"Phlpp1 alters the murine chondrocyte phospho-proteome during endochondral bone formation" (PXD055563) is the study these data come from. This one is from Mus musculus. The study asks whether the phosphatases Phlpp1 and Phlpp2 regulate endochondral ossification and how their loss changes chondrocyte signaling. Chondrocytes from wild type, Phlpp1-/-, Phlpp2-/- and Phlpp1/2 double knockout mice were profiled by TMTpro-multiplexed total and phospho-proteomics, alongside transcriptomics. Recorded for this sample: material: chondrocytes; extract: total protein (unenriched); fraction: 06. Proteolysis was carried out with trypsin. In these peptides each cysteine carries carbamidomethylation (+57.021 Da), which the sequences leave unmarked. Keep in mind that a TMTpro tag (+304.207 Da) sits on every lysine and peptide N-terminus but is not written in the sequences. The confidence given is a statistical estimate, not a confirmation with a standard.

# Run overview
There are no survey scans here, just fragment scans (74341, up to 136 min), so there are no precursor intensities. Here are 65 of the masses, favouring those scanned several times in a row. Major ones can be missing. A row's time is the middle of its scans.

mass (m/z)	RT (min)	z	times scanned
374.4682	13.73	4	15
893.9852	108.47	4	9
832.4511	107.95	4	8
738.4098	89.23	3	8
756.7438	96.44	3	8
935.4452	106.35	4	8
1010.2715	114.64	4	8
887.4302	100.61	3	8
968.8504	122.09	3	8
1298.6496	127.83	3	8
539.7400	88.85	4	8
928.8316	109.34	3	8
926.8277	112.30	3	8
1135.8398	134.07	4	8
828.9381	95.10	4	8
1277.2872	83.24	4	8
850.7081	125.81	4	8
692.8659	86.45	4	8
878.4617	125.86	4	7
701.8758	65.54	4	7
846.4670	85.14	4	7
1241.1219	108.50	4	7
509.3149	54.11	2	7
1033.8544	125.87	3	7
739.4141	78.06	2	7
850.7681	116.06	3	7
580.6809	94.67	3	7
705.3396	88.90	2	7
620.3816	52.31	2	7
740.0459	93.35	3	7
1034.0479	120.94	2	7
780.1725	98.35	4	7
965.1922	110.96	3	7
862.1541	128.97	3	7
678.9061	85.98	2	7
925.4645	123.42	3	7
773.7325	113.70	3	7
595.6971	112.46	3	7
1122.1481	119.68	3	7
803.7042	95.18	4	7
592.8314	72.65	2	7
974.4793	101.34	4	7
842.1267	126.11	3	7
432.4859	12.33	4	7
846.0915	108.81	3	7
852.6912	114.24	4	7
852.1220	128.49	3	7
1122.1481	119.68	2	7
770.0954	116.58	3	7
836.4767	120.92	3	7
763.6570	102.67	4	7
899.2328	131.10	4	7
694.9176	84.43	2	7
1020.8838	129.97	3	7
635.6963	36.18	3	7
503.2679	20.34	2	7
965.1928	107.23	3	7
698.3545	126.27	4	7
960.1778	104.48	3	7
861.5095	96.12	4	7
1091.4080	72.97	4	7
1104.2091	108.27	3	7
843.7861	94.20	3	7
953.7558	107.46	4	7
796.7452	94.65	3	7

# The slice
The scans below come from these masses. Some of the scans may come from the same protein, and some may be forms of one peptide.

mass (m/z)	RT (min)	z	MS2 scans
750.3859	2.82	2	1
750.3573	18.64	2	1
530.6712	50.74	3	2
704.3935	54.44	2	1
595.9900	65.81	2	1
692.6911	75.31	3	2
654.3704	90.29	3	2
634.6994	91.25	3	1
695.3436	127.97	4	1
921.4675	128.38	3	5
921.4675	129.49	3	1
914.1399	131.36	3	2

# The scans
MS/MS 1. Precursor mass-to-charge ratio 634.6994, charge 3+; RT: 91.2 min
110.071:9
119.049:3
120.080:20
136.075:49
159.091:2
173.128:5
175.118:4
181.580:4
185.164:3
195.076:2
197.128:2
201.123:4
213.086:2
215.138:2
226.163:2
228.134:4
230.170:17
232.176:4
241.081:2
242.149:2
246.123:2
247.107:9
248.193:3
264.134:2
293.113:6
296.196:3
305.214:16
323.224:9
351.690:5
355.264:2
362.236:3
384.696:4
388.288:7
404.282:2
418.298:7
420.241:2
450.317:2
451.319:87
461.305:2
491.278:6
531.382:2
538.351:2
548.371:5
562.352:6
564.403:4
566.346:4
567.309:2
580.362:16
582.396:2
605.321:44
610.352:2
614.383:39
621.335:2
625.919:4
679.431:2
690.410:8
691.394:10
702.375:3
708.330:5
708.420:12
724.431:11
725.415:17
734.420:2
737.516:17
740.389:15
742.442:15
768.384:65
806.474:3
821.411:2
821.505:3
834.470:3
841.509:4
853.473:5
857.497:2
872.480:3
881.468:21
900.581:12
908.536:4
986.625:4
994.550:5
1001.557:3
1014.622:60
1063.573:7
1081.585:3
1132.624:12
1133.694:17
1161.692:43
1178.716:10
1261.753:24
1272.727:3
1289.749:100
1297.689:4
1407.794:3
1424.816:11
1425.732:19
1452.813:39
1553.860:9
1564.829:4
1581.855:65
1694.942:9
Candidate: GENYILSLQEK (prob. 99%)
Protein: Intraflagellar transport protein 140 homolog (Ift140, E9PY46)
Fragment ions:
- 136.08: imm(Y)
- 226.16: y1^2
- 305.21: intact tag
- 362.24: b1
- 451.32: y1
- 491.28: b2
- 562.35: y2-H2O
- 580.36: y2
- 605.32: b3
- 690.41: y3-H2O
- 691.39: y3-NH3
- 708.42: y3
- 740.39: a4
- 768.38: b4
- 821.51: y4
- 853.47: a5
- 881.47: b5
- 908.54: y5
- 994.55: b6
- 1063.57: b7-H2O
- 1081.59: b7

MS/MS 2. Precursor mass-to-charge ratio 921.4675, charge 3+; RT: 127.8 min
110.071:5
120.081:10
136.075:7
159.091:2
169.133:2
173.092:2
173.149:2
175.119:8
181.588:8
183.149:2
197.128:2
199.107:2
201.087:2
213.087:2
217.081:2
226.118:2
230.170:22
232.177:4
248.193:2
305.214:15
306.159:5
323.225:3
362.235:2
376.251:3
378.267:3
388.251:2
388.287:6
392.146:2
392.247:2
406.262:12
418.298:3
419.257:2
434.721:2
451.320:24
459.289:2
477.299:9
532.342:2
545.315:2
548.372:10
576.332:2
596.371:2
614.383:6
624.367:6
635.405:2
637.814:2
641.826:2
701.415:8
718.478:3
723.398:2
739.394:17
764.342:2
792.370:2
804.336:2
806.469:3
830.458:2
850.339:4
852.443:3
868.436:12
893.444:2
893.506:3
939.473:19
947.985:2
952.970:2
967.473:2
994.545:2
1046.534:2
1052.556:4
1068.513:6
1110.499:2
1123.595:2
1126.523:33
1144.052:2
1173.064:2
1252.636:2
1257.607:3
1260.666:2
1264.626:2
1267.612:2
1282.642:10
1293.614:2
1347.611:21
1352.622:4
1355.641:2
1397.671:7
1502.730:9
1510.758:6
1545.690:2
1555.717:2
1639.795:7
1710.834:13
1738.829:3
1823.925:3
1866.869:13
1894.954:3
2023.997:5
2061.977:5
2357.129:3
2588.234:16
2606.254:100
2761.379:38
Candidate: TAFDEAIAELDTLSEESYK plus a sodium ion in place of a proton (+21.982 Da), site not determined (prob. 90%)
Protein: 14-3-3 protein zeta/delta (Ywhaz, P63101)
Fragment ions:
- 120.08: imm(F)
- 136.08: imm(Y)
- 305.21: intact tag
- 378.27: a1
- 392.15: int(FDE)
- 406.26: b1
- 451.32: y1
- 459.29: b2-H2O
- 477.30: b2
- 596.37: a3
- 614.38: y2
- 624.37: b3
- 641.83: y8^2
- 701.42: y3
- 739.39: b4
- 852.44: y4
- 868.44: b5
- 939.47: b6
- 947.99: y14^2
- 1052.56: b7
- 1068.51: y6
- 1123.60: b8
- 1252.64: b9
- 1264.63: y8-H2O
- 1282.64: y8
- 1397.67: y9
- 1510.76: y10
- 1639.80: y11
- 1710.83: y12
- 1823.93: y13
- 1894.95: y14
- 2024.00: y15
- 2061.98: b16
- 2357.13: y18

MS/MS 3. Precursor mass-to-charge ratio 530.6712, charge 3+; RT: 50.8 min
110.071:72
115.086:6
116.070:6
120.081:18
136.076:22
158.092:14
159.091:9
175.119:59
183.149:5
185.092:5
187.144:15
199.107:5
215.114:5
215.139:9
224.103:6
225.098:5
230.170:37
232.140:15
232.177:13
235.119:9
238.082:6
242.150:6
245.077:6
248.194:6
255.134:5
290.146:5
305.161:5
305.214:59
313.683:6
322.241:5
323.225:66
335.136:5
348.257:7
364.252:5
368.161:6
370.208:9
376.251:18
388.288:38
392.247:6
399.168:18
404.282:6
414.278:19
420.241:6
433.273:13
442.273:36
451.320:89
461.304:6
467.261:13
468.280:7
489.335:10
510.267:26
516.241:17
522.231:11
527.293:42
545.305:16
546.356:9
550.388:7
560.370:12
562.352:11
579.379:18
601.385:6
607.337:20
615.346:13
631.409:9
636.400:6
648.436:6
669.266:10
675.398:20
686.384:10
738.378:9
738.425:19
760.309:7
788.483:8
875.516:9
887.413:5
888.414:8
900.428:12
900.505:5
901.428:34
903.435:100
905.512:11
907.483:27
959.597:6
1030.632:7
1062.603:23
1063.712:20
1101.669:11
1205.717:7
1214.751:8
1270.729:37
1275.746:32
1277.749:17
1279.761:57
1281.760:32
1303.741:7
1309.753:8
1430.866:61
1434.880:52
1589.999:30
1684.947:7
Candidate: ALAAKPPTGR (prob. 99%)
Protein: Protein cordon-bleu (Cobl, Q5NBX1)
Fragment ions:
- 158.09: y1-NH3
- 175.12: y1
- 215.11: y2-NH3
- 232.14: y2
- 305.21: intact tag
- 348.26: a1
- 376.25: b1
- 489.34: b2
- 510.27: y5-NH3
- 527.29: y5
- 560.37: b3
- 631.41: b4
- 959.60: y6
- 1030.63: y7
- 1063.71: b5
- 1101.67: y8
- 1214.75: y9
- 1590.00: prec

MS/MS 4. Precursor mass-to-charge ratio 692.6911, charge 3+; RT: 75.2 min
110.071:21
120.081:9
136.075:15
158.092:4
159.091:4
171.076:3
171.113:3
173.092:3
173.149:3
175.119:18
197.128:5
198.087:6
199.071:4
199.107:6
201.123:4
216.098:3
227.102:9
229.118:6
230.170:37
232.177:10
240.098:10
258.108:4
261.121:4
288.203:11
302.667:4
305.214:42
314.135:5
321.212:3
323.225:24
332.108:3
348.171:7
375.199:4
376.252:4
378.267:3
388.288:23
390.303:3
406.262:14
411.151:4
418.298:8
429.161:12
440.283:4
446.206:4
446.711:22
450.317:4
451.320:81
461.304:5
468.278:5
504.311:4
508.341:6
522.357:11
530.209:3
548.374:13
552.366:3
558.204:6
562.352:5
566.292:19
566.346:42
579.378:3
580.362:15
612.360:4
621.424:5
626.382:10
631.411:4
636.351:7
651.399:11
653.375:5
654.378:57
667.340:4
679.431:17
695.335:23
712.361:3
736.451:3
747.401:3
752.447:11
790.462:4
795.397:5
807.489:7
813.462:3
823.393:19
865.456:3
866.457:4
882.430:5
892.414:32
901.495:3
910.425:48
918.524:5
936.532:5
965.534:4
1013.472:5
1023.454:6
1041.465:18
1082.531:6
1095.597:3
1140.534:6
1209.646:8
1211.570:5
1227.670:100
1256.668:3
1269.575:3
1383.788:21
Candidate: TCEQSMVEQLDK (prob. 99%)
Protein: BRCA2 and CDKN1A-interacting protein (Bccip, Q9CWI3)
Fragment ions:
- 305.21: intact tag
- 378.27: a1
- 406.26: b1
- 446.21: int(QSMV)
- 451.32: y1
- 566.29: b2
- 566.35: y2
- 667.34: a3
- 679.43: y3
- 695.34: b3
- 790.46: y4-NH3
- 795.40: a4
- 807.49: y4
- 823.39: b4
- 882.43: a5
- 892.41: b5-H2O
- 910.43: b5
- 918.52: y5-H2O
- 936.53: y5
- 1013.47: a6
- 1023.45: b6-H2O
- 1041.47: b6
- 1140.53: b7
- 1269.58: b8

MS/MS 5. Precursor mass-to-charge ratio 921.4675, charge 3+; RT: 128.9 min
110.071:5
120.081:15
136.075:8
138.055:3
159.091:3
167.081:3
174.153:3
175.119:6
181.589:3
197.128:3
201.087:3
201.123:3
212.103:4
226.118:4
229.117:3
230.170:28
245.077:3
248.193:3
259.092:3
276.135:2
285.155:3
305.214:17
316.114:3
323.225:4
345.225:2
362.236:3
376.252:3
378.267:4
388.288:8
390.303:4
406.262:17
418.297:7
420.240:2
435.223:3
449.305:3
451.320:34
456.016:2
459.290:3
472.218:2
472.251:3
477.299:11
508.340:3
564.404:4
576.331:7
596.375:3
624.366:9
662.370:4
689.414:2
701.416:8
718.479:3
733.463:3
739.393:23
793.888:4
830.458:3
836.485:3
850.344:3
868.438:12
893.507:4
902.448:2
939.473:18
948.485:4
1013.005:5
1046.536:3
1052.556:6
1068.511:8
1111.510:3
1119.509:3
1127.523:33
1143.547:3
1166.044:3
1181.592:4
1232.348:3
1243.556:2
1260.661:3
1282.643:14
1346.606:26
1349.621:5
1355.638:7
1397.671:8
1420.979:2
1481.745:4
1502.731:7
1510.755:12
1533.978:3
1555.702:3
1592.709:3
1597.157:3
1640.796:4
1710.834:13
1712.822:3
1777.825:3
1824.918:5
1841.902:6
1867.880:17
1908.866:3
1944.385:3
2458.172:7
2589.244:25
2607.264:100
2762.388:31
The same precursor as scan 2. A modification may sit on another residue here, which would move the fragments between the two sites. Shared peaks include scan 2's b5, b6, b7, y1, y3, y9, y10 and y12.
Candidate: TAFDEAIAELDTLSEESYK with a sodium ion in place of a proton (+21.982 Da) (unlocalised) (prob. 90%)
Protein: 14-3-3 protein zeta/delta (Ywhaz, P63101)
Fragment ions:
- 120.08: imm(F)
- 136.08: imm(Y)
- 305.21: intact tag
- 316.11: int(DEA)
- 378.27: a1
- 406.26: b1
- 449.31: a2
- 451.32: y1
- 459.29: b2-H2O
- 477.30: b2
- 596.38: a3
- 624.37: b3
- 701.42: y3
- 739.39: b4
- 830.46: y4
- 868.44: b5
- 939.47: b6
- 1046.54: y6
- 1052.56: b7
- 1143.55: y17^2
- 1260.66: y8
- 1397.67: y9
- 1502.73: b11
- 1510.76: y10
- 1710.83: y12
- 2762.39: prec

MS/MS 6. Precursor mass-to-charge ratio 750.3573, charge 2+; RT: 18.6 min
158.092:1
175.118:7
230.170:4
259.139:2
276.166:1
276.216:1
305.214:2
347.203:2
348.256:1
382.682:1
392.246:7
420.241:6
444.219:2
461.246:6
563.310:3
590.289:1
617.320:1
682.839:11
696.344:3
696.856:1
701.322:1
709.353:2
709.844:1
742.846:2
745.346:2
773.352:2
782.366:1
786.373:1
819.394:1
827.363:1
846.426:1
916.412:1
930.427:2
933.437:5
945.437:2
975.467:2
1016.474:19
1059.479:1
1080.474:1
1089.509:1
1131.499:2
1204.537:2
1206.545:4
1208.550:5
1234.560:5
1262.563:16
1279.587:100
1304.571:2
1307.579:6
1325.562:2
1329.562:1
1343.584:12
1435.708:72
Candidate: DM(+15.99)NTQENATR (prob. 99%)
Protein: ATP-binding cassette sub-family B member 6 (Abcb6, Q9DC29)
Fragment ions:
- 158.09: y1-NH3
- 175.12: y1
- 259.14: y2-NH3
- 276.17: y2
- 305.21: intact tag
- 347.20: y3
- 392.25: a1
- 420.24: b1
- 444.22: y4-NH3
- 461.25: y4
- 590.29: y5
- 617.32: b3-CH4SO
- 701.32: y6-NH3
- 782.37: b4
- 819.39: y7
- 846.43: b5-CH4SO
- 916.41: y8-NH3
- 933.44: y8
- 975.47: b6-CH4SO
- 1016.47: y9-CH4SO
- 1080.47: y9
- 1089.51: b7-CH4SO
- 1206.55: b8-H2O
- 1307.58: b9-H2O

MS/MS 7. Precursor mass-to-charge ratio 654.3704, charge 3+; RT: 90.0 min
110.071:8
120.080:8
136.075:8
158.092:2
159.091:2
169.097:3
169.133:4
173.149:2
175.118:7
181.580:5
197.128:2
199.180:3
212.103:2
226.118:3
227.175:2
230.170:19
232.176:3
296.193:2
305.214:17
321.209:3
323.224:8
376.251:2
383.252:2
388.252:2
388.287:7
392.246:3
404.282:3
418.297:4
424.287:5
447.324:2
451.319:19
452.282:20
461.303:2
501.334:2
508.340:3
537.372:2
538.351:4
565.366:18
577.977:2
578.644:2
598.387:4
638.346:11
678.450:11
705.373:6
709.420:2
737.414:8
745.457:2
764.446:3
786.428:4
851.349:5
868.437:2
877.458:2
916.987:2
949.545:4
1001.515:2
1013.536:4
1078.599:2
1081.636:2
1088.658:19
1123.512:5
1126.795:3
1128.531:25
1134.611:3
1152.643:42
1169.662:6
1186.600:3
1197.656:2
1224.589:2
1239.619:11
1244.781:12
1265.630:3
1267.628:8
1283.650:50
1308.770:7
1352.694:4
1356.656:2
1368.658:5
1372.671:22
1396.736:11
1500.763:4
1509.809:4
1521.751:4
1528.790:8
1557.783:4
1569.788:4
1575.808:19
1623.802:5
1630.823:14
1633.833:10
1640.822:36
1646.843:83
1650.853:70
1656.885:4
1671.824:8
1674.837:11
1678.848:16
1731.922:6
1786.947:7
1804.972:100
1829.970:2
Candidate: FLIPNASQPESK and a sodium ion in place of a proton (+21.982 Da), position not fixed by the fragments (prob. 90%)
Protein: 14-3-3 protein zeta/delta (Ywhaz, P63101)
Fragment ions:
- 120.08: imm(F)
- 305.21: intact tag
- 424.29: a1
- 451.32: y1
- 452.28: b1
- 537.37: a2
- 538.35: y2
- 565.37: b2
- 678.45: b3
- 786.43: y4
- 1001.52: y6
- 1186.60: y8
- 1265.63: y9-H2O
- 1283.65: y9
- 1396.74: y10
- 1509.81: y11

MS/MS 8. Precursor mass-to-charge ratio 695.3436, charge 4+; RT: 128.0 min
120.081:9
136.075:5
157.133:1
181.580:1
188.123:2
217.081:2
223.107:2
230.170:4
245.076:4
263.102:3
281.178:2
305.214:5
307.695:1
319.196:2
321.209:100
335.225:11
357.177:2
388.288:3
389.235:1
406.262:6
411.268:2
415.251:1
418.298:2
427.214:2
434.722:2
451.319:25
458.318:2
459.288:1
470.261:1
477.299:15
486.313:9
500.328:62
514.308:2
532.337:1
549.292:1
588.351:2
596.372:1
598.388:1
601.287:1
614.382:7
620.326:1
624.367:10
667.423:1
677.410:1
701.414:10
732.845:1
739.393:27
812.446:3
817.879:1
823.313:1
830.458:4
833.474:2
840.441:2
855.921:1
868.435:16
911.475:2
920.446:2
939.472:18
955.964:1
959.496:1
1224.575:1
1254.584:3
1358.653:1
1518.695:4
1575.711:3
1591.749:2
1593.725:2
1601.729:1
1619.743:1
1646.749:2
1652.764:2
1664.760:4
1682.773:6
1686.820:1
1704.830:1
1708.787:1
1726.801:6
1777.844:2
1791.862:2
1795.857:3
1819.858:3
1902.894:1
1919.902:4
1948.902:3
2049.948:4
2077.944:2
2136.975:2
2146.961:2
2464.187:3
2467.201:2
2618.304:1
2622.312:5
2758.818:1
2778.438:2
Relative to scan 2, the neutral mass is about 15.96 Da heavier. Shared peaks include scan 2's b2, b3, b4, b5, b6, y1, y2 and y3. Shifted by that mass, divided by the ion's charge: that scan's b16 to 2077.94, y12 to 1726.80, y14^2 to 955.96.
Candidate: TAFDEAIAELDTLSEESYK with a calcium ion in place of two protons (+37.947 Da) (unlocalised) (prob. 90%)
Protein: 14-3-3 protein zeta/delta (Ywhaz, P63101)
Fragment ions:
- 120.08: imm(F)
- 136.08: imm(Y)
- 305.21: intact tag
- 307.70: y2^2
- 406.26: b1
- 451.32: y1
- 459.29: b2-H2O
- 477.30: b2
- 596.37: a3
- 614.38: y2
- 624.37: b3
- 701.41: y3
- 739.39: b4
- 812.45: y4-H2O
- 830.46: y4
- 840.44: a5
- 868.44: b5
- 911.48: a6
- 920.45: y13^2
- 939.47: b6
- 955.96: y14^2
- 959.50: y5
- 1518.70: b11
- 1591.75: a12
- 1601.73: b12-H2O
- 1619.74: b12
- 1708.79: y12-H2O
- 1726.80: y12
- 1791.86: a14
- 1819.86: b14
- 1948.90: b15
- 2049.95: a16
- 2077.94: b16
- 2136.98: y16-H2O
- 2146.96: b17-H2O

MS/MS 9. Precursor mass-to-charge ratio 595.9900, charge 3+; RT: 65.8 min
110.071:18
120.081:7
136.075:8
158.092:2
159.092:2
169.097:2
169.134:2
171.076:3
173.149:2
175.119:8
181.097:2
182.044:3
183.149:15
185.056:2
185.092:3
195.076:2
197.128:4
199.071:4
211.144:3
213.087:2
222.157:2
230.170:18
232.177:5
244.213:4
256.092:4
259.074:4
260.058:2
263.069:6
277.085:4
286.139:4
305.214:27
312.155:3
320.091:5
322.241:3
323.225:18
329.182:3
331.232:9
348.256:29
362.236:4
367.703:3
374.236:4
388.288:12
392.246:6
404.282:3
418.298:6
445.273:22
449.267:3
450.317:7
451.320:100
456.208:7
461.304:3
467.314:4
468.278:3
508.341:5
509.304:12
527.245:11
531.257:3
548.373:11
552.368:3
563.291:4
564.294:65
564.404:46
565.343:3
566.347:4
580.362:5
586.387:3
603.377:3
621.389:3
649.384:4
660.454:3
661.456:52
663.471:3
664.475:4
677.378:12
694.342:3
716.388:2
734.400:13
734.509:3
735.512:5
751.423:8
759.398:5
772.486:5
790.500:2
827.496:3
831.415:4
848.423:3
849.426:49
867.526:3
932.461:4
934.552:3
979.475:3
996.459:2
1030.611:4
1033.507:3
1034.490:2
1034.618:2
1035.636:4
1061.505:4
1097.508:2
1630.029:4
Candidate: SGDLGDM(+15.99)EPLK (prob. 99%)
Protein: Catenin delta-1 (Ctnnd1, P30999)
Fragment ions:
- 183.15: int(PL-CO)
- 211.14: int(PL)
- 259.07: int(M(+15.99)E-H2O)
- 263.07: int(DM(+15.99))
- 277.09: int(M(+15.99)E)
- 286.14: int(GDL)
- 305.21: intact tag
- 320.09: int(GDM(+15.99))
- 331.23: y3^2
- 392.25: b1
- 449.27: b2
- 451.32: y1
- 564.29: b3
- 564.40: y2
- 649.38: a4
- 661.46: y3
- 677.38: b4
- 716.39: b5-H2O
- 734.40: b5
- 772.49: y4-H2O
- 790.50: y4
- 831.42: b6-H2O
- 849.43: b6
- 932.46: b7-CH4SO
- 996.46: b7
- 1061.51: b8-CH4SO

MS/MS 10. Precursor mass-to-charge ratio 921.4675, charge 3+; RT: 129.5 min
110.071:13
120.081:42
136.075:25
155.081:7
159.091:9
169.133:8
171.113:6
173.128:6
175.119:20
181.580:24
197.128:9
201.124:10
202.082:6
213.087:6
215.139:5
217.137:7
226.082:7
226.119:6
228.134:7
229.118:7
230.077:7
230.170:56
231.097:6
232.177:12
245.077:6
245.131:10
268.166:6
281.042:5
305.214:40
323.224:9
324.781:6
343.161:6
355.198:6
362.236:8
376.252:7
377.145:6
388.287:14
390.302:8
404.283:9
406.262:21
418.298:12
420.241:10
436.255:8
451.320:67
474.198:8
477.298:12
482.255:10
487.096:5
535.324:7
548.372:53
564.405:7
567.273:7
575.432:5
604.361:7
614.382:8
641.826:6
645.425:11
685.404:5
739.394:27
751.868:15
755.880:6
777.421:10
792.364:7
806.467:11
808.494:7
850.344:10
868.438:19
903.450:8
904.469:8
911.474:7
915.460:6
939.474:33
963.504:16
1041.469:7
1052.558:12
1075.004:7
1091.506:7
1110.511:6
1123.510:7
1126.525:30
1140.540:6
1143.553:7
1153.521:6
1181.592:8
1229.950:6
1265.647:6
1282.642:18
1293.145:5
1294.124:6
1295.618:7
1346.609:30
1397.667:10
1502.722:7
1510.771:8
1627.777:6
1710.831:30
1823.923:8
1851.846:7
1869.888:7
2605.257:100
Same precursor as scan 2, but 2 min later. A modification may sit on another residue here, which would move the fragments between the two sites. The peaks in common include scan 2's b7, y1, y2, y8, y8^2, y9, y12 and y13.
Candidate: TAFDEAIAELDTLSEESYK, carrying a sodium ion in place of a proton (+21.982 Da) at an undetermined site (prob. 90%)
Protein: 14-3-3 protein zeta/delta (Ywhaz, P63101)
Fragment ions:
- 120.08: imm(F)
- 136.08: imm(Y)
- 305.21: intact tag
- 406.26: b1
- 451.32: y1
- 477.30: b2
- 614.38: y2
- 641.83: y8^2
- 739.39: b4
- 755.88: y10^2
- 868.44: b5
- 903.45: y13-H2O^2
- 911.47: a6
- 915.46: prec-H2O^3
- 939.47: b6
- 1052.56: b7
- 1143.55: y17^2
- 1181.59: y7
- 1282.64: y8
- 1397.67: y9
- 1710.83: y12
- 1823.92: y13

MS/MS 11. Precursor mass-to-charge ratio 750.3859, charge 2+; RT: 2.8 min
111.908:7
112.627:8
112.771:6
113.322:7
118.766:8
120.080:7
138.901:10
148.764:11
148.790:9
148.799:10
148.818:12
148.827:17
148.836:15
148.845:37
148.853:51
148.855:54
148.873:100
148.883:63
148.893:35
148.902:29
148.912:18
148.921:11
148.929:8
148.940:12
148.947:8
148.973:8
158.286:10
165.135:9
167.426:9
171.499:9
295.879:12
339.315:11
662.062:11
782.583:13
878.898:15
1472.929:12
Candidate: not identified

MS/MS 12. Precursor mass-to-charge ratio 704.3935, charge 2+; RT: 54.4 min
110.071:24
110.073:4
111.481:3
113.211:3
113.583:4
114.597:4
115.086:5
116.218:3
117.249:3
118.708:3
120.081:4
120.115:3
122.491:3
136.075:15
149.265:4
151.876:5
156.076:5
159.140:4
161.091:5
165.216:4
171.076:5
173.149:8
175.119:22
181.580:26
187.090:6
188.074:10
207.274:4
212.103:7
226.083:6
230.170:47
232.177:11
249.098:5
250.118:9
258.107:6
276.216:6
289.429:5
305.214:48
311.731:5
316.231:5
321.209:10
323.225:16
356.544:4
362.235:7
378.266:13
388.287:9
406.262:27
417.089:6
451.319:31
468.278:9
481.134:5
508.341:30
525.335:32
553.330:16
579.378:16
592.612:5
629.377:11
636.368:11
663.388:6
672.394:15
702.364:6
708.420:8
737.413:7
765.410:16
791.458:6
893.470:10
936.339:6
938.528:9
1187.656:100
Candidate: TFM(+15.99)EAGK (prob. 99%)
Protein: BRCA2 and CDKN1A-interacting protein (Bccip, Q9CWI3)
Fragment ions:
- 120.08: imm(F)
- 258.11: int(EAG)
- 305.21: intact tag
- 378.27: a1
- 406.26: b1
- 451.32: y1
- 508.34: y2
- 525.34: a2
- 553.33: b2
- 579.38: y3
- 636.37: b3-CH4SO
- 672.39: prec-CH4SO^2
- 708.42: y4
- 765.41: b4-CH4SO
- 791.46: y5-CH4SO
- 893.47: b6-CH4SO
- 938.53: y6-CH4SO

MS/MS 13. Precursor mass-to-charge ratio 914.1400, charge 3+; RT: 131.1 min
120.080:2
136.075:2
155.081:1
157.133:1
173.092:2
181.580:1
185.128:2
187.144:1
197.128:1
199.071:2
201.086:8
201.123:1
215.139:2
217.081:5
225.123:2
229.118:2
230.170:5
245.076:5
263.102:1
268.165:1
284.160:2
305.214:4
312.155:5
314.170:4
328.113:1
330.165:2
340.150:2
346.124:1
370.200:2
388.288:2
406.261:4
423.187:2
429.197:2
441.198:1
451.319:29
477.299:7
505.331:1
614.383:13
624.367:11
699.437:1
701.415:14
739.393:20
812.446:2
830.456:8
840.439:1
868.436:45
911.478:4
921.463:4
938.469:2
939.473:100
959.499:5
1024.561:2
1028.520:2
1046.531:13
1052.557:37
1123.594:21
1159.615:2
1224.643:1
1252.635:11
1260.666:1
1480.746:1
Relative to scan 2, this peptide measures about 21.98 Da lighter. Recurring here: that scan's b5, b6, b7, b8, b9, y1, y2 and y3. Shifted by that mass: that scan's y4 to 830.46, y6 to 1046.53, y8 to 1260.67.
Candidate: TAFDEAIAELDTLSEESYK (prob. 99%)
Protein: 14-3-3 protein zeta/delta (Ywhaz, P63101)
Fragment ions:
- 120.08: imm(F)
- 136.08: imm(Y)
- 157.13: int(AI-CO)
- 173.09: int(EA-CO)
- 185.13: int(AI)
- 187.14: int(TL-CO)
- 197.13: int(TL-H2O)
- 199.07: int(DT-H2O)
- 201.09: int(EA)
- 201.12: int(LS)
- 215.14: int(TL)
- 217.08: int(DT)
- 229.12: int(LD)
- 245.08: int(DE)
- 263.10: int(FD)
- 305.21: intact tag
- 312.16: int(LDT-H2O)
- 314.17: int(EAI)
- 328.11: int(SEE-H2O)
- 330.17: int(LDT)
- 346.12: int(SEE)
- 406.26: b1
- 429.20: int(DEAI)
- 451.32: y1
- 477.30: b2
- 614.38: y2
- 624.37: b3
- 701.42: y3
- 739.39: b4
- 812.45: y4-H2O
- 830.46: y4
- 840.44: a5
- 868.44: b5
- 911.48: a6
- 921.46: b6-H2O
- 939.47: b6
- 959.50: y5
- 1024.56: a7
- 1028.52: y6-H2O
- 1046.53: y6
- 1052.56: b7
- 1123.59: b8
- 1159.62: y7
- 1224.64: a9
- 1252.64: b9
- 1260.67: y8
- 1480.75: b11

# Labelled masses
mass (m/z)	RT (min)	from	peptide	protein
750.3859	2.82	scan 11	no label	-
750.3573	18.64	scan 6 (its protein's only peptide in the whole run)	DM(+15.99)NTQENATR	Abcb6 (rests on one peptide)
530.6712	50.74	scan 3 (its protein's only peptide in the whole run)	ALAAKPPTGR	Cobl (rests on one peptide)
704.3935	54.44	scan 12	TFM(+15.99)EAGK	Bccip
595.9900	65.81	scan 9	SGDLGDM(+15.99)EPLK	Ctnnd1
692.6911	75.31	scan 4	TCEQSMVEQLDK	Bccip
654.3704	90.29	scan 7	FLIPNASQPESK + a sodium ion in place of a proton (+21.982 Da) (site open)	Ywhaz
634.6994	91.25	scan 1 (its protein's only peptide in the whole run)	GENYILSLQEK	Ift140 (rests on one peptide)
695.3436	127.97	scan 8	TAFDEAIAELDTLSEESYK with a calcium ion in place of two protons (+37.947 Da) (unlocalised)	Ywhaz
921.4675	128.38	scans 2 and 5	TAFDEAIAELDTLSEESYK, carrying a sodium ion in place of a proton (+21.982 Da) at an undetermined site	Ywhaz
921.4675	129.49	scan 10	TAFDEAIAELDTLSEESYK and a sodium ion in place of a proton (+21.982 Da), position not fixed by the fragments	Ywhaz
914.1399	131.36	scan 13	TAFDEAIAELDTLSEESYK	Ywhaz

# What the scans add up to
- Scans 2, 5, 7, 8, 10 and 13: 2 peptides of 14-3-3 protein zeta/delta (Ywhaz, P63101). These scans cover residues 104-115 and 194-212 of its 245 residues.
- Scans 4 and 12: 2 peptides of BRCA2 and CDKN1A-interacting protein (Bccip, Q9CWI3). These scans cover residues 158-169 and 227-233 of its 316 residues.